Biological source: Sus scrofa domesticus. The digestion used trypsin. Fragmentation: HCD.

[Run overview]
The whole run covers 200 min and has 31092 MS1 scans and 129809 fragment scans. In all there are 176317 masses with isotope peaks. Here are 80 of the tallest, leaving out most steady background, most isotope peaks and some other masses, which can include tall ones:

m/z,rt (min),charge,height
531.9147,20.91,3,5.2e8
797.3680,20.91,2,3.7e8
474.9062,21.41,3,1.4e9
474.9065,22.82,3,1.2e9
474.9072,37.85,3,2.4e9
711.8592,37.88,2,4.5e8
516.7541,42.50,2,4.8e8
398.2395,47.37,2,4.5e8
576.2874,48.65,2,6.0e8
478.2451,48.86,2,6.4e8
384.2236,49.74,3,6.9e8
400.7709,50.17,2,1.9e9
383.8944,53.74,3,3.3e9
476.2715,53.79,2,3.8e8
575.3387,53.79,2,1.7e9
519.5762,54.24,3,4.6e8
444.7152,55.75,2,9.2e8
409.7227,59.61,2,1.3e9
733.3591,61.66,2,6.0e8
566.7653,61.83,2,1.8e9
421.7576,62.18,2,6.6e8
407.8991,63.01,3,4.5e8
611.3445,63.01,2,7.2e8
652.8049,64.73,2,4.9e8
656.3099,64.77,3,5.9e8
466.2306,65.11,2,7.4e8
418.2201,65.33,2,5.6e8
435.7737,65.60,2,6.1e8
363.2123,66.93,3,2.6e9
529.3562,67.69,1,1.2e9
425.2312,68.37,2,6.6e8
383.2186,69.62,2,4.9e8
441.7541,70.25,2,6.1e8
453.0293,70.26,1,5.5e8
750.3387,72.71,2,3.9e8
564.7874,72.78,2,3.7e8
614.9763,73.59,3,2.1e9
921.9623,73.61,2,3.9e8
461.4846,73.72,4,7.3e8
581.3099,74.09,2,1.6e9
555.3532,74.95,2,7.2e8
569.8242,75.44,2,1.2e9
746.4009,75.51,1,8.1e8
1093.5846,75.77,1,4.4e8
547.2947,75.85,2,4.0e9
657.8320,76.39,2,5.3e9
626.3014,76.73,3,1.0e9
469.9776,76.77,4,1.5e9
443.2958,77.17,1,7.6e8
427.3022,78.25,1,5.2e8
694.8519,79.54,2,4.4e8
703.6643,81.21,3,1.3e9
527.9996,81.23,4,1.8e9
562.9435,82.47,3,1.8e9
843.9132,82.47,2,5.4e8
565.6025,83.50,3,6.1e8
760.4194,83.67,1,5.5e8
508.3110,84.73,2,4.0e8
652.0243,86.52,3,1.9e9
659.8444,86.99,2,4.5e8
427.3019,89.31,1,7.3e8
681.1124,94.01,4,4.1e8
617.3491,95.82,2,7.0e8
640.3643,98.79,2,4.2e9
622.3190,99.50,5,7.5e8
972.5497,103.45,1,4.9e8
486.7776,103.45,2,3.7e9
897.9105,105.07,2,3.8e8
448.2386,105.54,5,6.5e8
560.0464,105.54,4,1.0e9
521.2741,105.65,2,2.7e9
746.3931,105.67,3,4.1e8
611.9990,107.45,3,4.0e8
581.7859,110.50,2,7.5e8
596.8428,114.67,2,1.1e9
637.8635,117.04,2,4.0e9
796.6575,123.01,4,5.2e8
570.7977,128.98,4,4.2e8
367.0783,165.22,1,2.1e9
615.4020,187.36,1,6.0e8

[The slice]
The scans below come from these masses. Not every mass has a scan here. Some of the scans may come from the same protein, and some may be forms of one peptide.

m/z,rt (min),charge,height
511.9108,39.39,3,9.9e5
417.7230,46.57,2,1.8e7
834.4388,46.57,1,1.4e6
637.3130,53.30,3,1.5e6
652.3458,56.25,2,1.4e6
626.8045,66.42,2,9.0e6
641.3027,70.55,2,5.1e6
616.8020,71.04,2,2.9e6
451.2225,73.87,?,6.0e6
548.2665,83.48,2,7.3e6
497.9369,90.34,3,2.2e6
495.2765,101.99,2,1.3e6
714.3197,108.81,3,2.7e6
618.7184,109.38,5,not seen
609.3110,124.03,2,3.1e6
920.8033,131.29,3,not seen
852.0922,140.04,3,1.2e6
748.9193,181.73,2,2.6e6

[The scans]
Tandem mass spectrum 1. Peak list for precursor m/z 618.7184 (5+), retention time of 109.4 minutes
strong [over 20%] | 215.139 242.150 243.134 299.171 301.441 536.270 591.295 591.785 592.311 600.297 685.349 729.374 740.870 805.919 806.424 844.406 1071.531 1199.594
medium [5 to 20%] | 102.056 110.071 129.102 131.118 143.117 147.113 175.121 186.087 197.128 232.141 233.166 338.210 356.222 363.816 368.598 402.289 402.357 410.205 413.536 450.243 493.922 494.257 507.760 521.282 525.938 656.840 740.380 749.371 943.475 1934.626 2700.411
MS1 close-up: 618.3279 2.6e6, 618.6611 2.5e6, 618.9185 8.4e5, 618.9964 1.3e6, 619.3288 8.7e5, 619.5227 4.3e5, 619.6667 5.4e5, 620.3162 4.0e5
Candidate: ALLGYADNQC(cam)KLELQGIQGAVDHAAAFGR with an M+3 precursor, probability 95%
From: Glyoxalase domain-containing protein 4 (A0A480YQJ2)
Identified fragments: 102.056 (imm(E)), 110.071 (imm(H)), 175.121 (y1), 186.087 (QG internal), 215.139 (LE-CO internal), 232.141 (y2), 242.150 (LQ internal), 243.134 (LE internal), 299.171 (LQG internal), 450.243 (y4), 507.760 (y10^2+), 521.282 (y5), 536.270 (y11^2+), 591.295 (y12-H2O^2+), 591.785 (y12-NH3^2+), 592.311 (y6), 600.297 (y12^2+), 656.840 (y13^2+), 685.349 (y14^2+), 729.374 (y7), 740.380 (y15-H2O^2+), 740.870 (y15-NH3^2+), 749.371 (y15^2+), 805.919 (y16^2+), 806.424 (y16^2+ isotope), 844.406 (y8), 943.475 (y9), 1071.531 (y11), 1199.594 (y12)

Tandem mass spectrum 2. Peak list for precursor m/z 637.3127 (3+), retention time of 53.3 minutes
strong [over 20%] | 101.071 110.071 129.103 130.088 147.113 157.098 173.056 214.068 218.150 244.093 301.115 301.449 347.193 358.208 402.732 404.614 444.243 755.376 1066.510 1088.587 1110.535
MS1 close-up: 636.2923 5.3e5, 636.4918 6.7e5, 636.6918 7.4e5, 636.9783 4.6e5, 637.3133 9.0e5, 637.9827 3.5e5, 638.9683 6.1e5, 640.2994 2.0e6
Candidate: DGAGVAATRPPAPSGC(cam)PEAK with an M+1 precursor, probability 90%
From: Opioid growth factor receptor (OGFr) conserved domain-containing protein (A0A8D1I3A8)
Identified fragments: 129.103 (y1-H2O), 130.088 (y1-NH3), 147.113 (y1), 157.098 (GV internal), 173.056 (b2), 218.150 (y2), 244.093 (b3), 301.115 (b4), 347.193 (y3), 444.243 (y4), 755.376 (y15^2+), 1110.535 (y11)

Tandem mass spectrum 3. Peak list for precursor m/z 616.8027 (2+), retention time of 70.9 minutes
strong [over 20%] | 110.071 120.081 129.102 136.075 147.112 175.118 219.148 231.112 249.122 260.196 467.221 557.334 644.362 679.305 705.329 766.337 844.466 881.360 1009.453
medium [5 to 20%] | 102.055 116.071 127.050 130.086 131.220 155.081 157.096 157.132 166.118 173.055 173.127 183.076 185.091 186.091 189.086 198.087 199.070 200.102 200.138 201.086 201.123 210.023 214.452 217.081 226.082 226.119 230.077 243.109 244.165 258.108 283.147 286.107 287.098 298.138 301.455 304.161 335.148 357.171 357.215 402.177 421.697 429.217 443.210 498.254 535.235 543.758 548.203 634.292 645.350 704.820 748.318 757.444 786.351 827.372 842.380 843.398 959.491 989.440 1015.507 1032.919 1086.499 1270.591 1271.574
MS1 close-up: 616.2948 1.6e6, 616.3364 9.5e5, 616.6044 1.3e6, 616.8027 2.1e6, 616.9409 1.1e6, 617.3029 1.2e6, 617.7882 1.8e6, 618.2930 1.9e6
Candidate: GDTDSLSPEALK, probability 90%
From: Arpin (A0A4X1U1H5)
Identified fragments: 102.055 (imm(E)), 129.102 (y1-H2O), 130.086 (y1-NH3), 147.112 (y1), 173.055 (b2), 260.196 (y2), 557.334 (y5), 644.362 (y6), 757.444 (y7), 844.466 (y8), 959.491 (y9), 1086.499 (b11)
Probable second peptide in the scan: EFYGDNIKDSPDYER, charge 3, m/z 616.61; its peaks: 175.118 (y1), 304.161 (y2), 467.221 (y3), 679.305 (y5), 766.337 (y6), 881.360 (y7), 1009.453 (y8)

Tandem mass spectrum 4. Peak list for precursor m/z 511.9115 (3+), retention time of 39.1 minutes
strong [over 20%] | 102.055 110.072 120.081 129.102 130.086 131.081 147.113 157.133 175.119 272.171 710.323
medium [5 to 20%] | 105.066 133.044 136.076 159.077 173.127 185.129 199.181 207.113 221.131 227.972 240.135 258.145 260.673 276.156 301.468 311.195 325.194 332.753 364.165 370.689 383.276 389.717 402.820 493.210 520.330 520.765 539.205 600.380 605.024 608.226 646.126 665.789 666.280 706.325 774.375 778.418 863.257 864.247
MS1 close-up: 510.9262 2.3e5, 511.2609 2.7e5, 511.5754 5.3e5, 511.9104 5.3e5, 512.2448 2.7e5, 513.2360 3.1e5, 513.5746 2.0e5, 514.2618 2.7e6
Candidate: ILRHEEFDEGC(cam)K with an M+1 precursor, probability 99%
From: Glyoxalase domain-containing protein 4 (A0A480YQJ2)
Identified fragments: 102.055 (imm(E)), 110.072 (imm(H)), 120.081 (imm(F)), 129.102 (y1-H2O), 130.086 (y1-NH3), 133.044 (imm(C(cam))), 147.113 (y1), 199.181 (a2), 260.673 (b4^2+), 325.194 (b5^2+), 364.165 (y3), 383.276 (b3), 389.717 (b6^2+), 493.210 (y4), 520.330 (b4), 520.765 (b8^2+), 608.226 (y5), 710.323 (y11^2+), 778.418 (b6)

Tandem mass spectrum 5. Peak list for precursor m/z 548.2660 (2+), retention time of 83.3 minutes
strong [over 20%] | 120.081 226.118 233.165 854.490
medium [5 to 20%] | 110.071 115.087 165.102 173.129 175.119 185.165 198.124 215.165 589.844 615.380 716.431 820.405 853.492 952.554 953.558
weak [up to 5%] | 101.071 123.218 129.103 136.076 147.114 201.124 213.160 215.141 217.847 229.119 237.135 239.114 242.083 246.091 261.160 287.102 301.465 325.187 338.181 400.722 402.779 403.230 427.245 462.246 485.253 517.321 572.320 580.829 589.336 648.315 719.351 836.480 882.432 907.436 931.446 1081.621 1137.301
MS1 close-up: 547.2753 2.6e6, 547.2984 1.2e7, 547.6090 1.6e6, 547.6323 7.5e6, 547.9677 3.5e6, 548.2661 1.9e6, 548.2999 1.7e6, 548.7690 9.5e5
Candidate: FQTAYFYR, probability 99%
From: Glyoxalase domain-containing protein 4 (A0A480YQJ2)
Identified fragments: 101.071 (imm(Q)), 120.081 (imm(F)), 136.076 (imm(Y)), 175.119 (y1), 338.181 (y2), 485.253 (y3), 648.315 (y4), 719.351 (y5), 820.405 (y6), 931.446 (y7-NH3)
Probable second peptide in the scan: FLSDPQVHTVLVER, charge 3, m/z 547.30; its peaks: 261.160 (b2), 403.230 (y3), 615.380 (y5), 716.431 (y6), 853.492 (y7), 952.554 (y8)

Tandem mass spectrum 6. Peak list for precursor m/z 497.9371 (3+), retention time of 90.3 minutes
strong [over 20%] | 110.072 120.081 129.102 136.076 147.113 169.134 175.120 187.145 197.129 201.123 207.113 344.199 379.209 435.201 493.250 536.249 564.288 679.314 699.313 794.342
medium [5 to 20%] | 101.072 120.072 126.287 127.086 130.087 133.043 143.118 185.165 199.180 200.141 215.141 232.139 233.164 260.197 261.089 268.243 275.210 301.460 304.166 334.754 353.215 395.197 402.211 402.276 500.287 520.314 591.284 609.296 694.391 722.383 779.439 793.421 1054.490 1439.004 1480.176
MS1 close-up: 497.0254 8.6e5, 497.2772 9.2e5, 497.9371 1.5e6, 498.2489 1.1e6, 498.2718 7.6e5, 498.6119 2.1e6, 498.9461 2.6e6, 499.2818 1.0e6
Candidate: IKPVFIDDANFGR, probability 99%
From: Calcium voltage-gated channel auxiliary subunit alpha2delta 1 (CACNA2D1, A0A4X1SL12)
Identified fragments: 120.081 (imm(F)), 175.120 (y1), 232.139 (y2), 344.199 (PVF internal), 379.209 (y3), 493.250 (y4), 564.288 (y5), 679.314 (y6), 794.342 (y7), 1054.490 (y9)

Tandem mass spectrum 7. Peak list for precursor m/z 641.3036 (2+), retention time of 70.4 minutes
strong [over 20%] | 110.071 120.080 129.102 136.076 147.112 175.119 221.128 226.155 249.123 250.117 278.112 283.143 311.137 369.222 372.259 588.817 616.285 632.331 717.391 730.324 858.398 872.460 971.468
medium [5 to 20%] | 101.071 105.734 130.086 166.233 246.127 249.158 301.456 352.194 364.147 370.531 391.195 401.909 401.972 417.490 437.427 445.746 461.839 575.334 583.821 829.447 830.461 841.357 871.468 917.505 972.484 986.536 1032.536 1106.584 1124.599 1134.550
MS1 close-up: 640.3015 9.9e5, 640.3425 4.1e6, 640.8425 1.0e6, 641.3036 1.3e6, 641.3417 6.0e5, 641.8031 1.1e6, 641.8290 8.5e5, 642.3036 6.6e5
Candidate: FYLQNC(cam)SPPR, probability 99%
From: Glyoxalase domain-containing protein 4 (A0A480YQJ2)
Identified fragments: 101.071 (imm(Q)), 120.080 (imm(F)), 136.076 (imm(Y)), 175.119 (y1), 283.143 (a2), 311.137 (b2), 352.194 (y3-NH3), 369.222 (y3), 616.285 (y5), 730.324 (y6), 841.357 (y7-NH3), 858.398 (y7), 971.468 (y8), 1134.550 (y9)
Probable second peptide in the scan: TFDSIVMDPKK, charge 2, m/z 640.83; its peaks: 147.112 (y1), 249.123 (b2), 364.147 (b3), 372.259 (y3), 717.391 (y6), 917.505 (y8), 1032.536 (y9)

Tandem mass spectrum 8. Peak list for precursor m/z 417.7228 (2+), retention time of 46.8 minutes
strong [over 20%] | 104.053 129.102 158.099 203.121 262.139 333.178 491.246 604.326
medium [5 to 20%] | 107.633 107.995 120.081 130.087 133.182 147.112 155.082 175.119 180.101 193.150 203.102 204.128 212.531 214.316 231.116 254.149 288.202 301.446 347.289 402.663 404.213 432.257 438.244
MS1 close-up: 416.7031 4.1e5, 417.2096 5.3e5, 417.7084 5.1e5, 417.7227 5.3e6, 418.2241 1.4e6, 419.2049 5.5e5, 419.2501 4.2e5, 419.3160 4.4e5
Candidate: MVLSAADK, probability 99%
From: Hemoglobin subunit alpha (LOC110259958, A0A4X1UIB6) (or a close relative)
Identified fragments: 104.053 (imm(M)), 129.102 (y1-H2O), 130.087 (y1-NH3), 147.112 (y1), 203.121 (a2), 231.116 (b2), 262.139 (y2), 333.178 (y3), 404.213 (y4), 491.246 (y5), 604.326 (y6)

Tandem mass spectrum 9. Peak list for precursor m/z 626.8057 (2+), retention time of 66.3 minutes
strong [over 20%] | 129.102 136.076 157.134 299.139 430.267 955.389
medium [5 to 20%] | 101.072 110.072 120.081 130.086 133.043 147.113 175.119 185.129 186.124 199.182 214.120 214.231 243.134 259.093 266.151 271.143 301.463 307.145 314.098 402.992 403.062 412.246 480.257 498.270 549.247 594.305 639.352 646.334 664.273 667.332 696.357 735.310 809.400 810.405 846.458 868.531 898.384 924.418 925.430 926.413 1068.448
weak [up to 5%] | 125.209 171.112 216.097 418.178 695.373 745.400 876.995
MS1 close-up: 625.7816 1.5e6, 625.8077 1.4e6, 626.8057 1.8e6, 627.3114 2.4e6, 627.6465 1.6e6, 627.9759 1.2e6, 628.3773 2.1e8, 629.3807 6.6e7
Candidate: ALLGYADNQC(cam)K, probability 99%
From: Glyoxalase domain-containing protein 4 (A0A480YQJ2)
Identified fragments: 101.072 (imm(Q)), 129.102 (y1-H2O), 130.086 (y1-NH3), 133.043 (imm(C(cam))), 136.076 (imm(Y)), 147.113 (y1), 157.134 (a2), 185.129 (b2), 307.145 (y2), 418.178 (y3-NH3), 549.247 (y4), 664.273 (y5), 735.310 (y6), 898.384 (y7), 955.389 (y8)

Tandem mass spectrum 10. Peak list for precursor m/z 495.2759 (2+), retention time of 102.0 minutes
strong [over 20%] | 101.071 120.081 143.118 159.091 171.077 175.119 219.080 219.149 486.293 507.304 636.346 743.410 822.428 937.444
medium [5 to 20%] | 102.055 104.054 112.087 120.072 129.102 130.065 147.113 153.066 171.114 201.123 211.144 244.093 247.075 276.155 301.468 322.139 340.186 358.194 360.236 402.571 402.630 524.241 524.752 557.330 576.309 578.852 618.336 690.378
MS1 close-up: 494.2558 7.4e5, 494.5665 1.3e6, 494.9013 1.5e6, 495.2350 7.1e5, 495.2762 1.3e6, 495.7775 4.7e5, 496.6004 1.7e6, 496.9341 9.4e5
Candidate: FVWAPLEK, probability 90%
From: Opioid growth factor receptor (OGFr) conserved domain-containing protein (A0A8D1I3A8)
Identified fragments: 102.055 (imm(E)), 120.081 (imm(F)), 129.102 (y1-H2O), 147.113 (y1), 159.091 (imm(W)), 219.149 (a2), 276.155 (y2), 340.186 (PLE internal), 486.293 (y4), 557.330 (y5), 743.410 (y6)

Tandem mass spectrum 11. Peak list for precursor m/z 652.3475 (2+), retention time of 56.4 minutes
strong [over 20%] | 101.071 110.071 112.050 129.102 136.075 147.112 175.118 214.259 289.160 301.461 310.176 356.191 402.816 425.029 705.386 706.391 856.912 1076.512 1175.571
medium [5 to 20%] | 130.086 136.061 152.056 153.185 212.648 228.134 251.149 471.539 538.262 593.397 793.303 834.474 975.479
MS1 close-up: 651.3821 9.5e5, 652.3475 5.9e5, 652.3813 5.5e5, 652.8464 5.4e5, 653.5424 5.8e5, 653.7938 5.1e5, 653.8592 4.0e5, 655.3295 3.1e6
Candidate: KVTEDLLTDNR, probability 99%
From: Signal recognition particle subunit SRP68 (SRP68, F1RW08)
Identified fragments: 175.118 (y1), 289.160 (y2), 975.479 (y8), 1076.512 (y9), 1175.571 (y10)

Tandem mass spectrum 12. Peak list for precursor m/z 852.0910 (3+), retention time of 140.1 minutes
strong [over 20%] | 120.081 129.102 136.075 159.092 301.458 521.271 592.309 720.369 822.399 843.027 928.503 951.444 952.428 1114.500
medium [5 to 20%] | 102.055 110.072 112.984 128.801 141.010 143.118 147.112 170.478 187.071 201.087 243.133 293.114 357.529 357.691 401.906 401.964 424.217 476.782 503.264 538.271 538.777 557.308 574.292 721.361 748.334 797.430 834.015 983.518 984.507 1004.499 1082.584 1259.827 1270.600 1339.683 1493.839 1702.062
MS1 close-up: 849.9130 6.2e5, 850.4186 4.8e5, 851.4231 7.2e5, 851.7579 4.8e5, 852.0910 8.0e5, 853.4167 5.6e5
Candidate: KLEWPLSEVAEGVYETEAPGGYK with an M+2 precursor, probability 99%
From: Glyoxalase domain-containing protein 4 (A0A480YQJ2)
Identified fragments: 102.055 (imm(E)), 129.102 (y1-H2O), 136.075 (imm(Y)), 147.112 (y1), 159.092 (imm(W)), 187.071 (EG internal), 201.087 (AE internal), 243.133 (LE internal), 293.114 (YE internal), 424.217 (y4), 521.271 (y5), 557.308 (b4), 592.309 (y6), 721.361 (y7), 822.399 (y8), 951.444 (y9), 983.518 (b8), 1082.584 (b9), 1114.500 (y10), 1270.600 (y12), 1339.683 (b12)

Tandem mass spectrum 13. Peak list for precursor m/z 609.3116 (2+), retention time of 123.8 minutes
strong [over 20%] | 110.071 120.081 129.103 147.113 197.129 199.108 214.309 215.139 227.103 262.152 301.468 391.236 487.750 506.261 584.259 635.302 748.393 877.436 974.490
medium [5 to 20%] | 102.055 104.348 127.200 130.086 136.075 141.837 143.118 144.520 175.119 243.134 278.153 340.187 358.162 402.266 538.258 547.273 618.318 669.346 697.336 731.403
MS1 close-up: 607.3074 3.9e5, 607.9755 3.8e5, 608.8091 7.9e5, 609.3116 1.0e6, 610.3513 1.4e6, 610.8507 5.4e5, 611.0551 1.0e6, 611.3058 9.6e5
Candidate: ELPELEDLMK with an M+1 precursor, probability 99%
From: Glyoxalase domain-containing protein 4 (A0A480YQJ2)
Identified fragments: 102.055 (a1), 129.103 (y1-H2O), 130.086 (y1-NH3), 147.113 (y1), 199.108 (PE-CO internal), 215.139 (a2), 227.103 (PE internal), 243.134 (b2), 278.153 (y2), 340.187 (b3), 358.162 (LED internal), 391.236 (y3), 487.750 (y8^2+), 506.261 (y4), 584.259 (PELED internal), 635.302 (y5), 697.336 (PELEDL internal), 748.393 (y6), 877.436 (y7), 974.490 (y8)

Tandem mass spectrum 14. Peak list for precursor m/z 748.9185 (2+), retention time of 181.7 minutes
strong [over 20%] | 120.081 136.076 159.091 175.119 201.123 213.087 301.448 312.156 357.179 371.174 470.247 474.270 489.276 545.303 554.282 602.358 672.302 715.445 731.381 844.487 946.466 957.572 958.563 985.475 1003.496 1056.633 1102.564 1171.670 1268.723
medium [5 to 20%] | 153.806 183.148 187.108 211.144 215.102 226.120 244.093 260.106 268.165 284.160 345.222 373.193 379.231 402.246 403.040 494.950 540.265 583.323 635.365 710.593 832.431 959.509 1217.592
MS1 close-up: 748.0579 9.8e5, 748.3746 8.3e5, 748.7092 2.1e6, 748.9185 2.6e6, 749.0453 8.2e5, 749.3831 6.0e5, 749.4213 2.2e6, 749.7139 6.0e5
Candidate: DLPDVLELISQVR, probability 99%
From: Signal recognition particle subunit SRP68 (SRP68, F1RW08)
Identified fragments: 175.119 (y1), 201.123 (a2), 312.156 (PDV internal), 402.246 (y3), 489.276 (y4), 540.265 (b5), 554.282 (PDVLE internal), 602.358 (y5), 715.445 (y6), 844.487 (y7), 957.572 (y8), 1056.633 (y9), 1171.670 (y10), 1268.723 (y11)
Probable second peptide in the scan: SDPLC(cam)VLLQDVGGGTWAELGR, charge 3, m/z 748.38; its peaks: 345.222 (y3), 545.303 (y5), 672.302 (b6), 731.381 (y6), 832.431 (y7), 946.466 (y9), 1003.496 (y10), 1102.564 (y11), 1217.592 (y12)

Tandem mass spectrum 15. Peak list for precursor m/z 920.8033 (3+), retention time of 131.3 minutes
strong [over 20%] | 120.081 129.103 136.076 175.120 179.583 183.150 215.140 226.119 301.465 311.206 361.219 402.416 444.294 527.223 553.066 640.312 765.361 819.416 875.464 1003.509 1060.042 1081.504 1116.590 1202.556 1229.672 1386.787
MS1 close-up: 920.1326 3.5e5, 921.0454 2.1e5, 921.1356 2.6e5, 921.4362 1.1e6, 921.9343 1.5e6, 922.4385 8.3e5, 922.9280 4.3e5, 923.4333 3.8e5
Candidate: LPGAWDPAAHQGGDGVLLEGELVDVSR with an M+2 precursor, probability 60%; alternatively none of these, probability 40%
From: Arpin (A0A4X1U1H5), if the peptide is right
Identified fragments: 175.120 (y1), 183.150 (a2), 226.119 (PGA internal), 361.219 (y3), 527.223 (PGAWD internal), 640.312 (b6), 765.361 (b16^2+), 1003.509 (y9), 1060.042 (y21^2+), 1116.590 (y10), 1229.672 (y11)

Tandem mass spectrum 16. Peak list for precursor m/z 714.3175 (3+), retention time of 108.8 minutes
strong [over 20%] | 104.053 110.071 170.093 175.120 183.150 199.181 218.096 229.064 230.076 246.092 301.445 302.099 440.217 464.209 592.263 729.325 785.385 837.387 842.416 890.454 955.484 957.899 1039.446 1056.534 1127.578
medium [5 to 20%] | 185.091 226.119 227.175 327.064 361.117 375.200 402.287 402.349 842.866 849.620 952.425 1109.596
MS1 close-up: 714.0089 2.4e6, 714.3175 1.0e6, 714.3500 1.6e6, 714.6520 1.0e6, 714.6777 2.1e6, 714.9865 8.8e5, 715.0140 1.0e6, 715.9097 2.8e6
Candidate: LLDDAMAEDKSDEWFAER, probability 90%
From: Glyoxalase domain-containing protein 4 (A0A480YQJ2)
Identified fragments: 104.053 (imm(M)), 175.120 (y1), 199.181 (a2), 227.175 (b2), 302.099 (DDA internal), 375.200 (y3), 837.387 (y6), 842.866 (y14^2+), 952.425 (y7), 957.899 (y16^2+), 1039.446 (y8)
Probable second peptide in the scan: NMDPLNDNVATLLHQSSDR, charge 3, m/z 714.01; its peaks: 246.092 (b2), 361.117 (b3), 464.209 (y4), 729.325 (y6), 842.416 (y7), 1127.578 (y10)

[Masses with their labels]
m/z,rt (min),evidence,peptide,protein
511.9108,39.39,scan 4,ILRHEEFDEGC(cam)K with an M+1 precursor,Glyoxalase domain-containing protein 4 (A0A480YQJ2)
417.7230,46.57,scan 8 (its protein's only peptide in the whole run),MVLSAADK,Hemoglobin subunit alpha (A0A4X1UIB6) (or a close relative) (rests on one peptide)
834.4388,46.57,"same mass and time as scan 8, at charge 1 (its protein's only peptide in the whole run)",MVLSAADK,Hemoglobin subunit alpha (A0A4X1UIB6) (or a close relative) (rests on one peptide)
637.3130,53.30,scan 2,DGAGVAATRPPAPSGC(cam)PEAK with an M+1 precursor,Opioid growth factor receptor (OGFr) conserved domain-containing protein (A0A8D1I3A8)
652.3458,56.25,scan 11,KVTEDLLTDNR,SRP68
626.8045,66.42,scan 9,ALLGYADNQC(cam)K,Glyoxalase domain-containing protein 4 (A0A480YQJ2)
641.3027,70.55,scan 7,FYLQNC(cam)SPPR,Glyoxalase domain-containing protein 4 (A0A480YQJ2)
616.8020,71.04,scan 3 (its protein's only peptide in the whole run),GDTDSLSPEALK,Arpin (A0A4X1U1H5) (rests on one peptide)
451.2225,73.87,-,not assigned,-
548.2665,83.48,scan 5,FQTAYFYR,Glyoxalase domain-containing protein 4 (A0A480YQJ2)
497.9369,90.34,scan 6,IKPVFIDDANFGR,CACNA2D1
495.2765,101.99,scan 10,FVWAPLEK,Opioid growth factor receptor (OGFr) conserved domain-containing protein (A0A8D1I3A8)
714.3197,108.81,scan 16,LLDDAMAEDKSDEWFAER,Glyoxalase domain-containing protein 4 (A0A480YQJ2)
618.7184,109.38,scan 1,ALLGYADNQC(cam)KLELQGIQGAVDHAAAFGR with an M+3 precursor,Glyoxalase domain-containing protein 4 (A0A480YQJ2)
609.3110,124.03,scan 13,ELPELEDLMK with an M+1 precursor,Glyoxalase domain-containing protein 4 (A0A480YQJ2)
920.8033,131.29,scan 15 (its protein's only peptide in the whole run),LPGAWDPAAHQGGDGVLLEGELVDVSR with an M+2 precursor (uncertain),"Arpin (A0A4X1U1H5), if the peptide is right (rests on one peptide)"
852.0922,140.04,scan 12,KLEWPLSEVAEGVYETEAPGGYK with an M+2 precursor,Glyoxalase domain-containing protein 4 (A0A480YQJ2)
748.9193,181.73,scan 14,DLPDVLELISQVR,SRP68

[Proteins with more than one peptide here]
- Scans 1, 4, 5, 7, 9, 12, 13 and 16: 8 peptides of Glyoxalase domain-containing protein 4 (A0A480YQJ2). These scans cover residues 38-45, 52-63, 123-155, 194-222, 231-240 and 295-312 of its 319 residues.
- Scans 2 and 10: 2 peptides of Opioid growth factor receptor (OGFr) conserved domain-containing protein (A0A8D1I3A8). These scans cover residues 508-515 and 690-709 of its 876 residues.
- Scans 11 and 14: 2 peptides of Signal recognition particle subunit SRP68 (SRP68, F1RW08). These scans cover residues 216-226 and 613-625 of its 730 residues.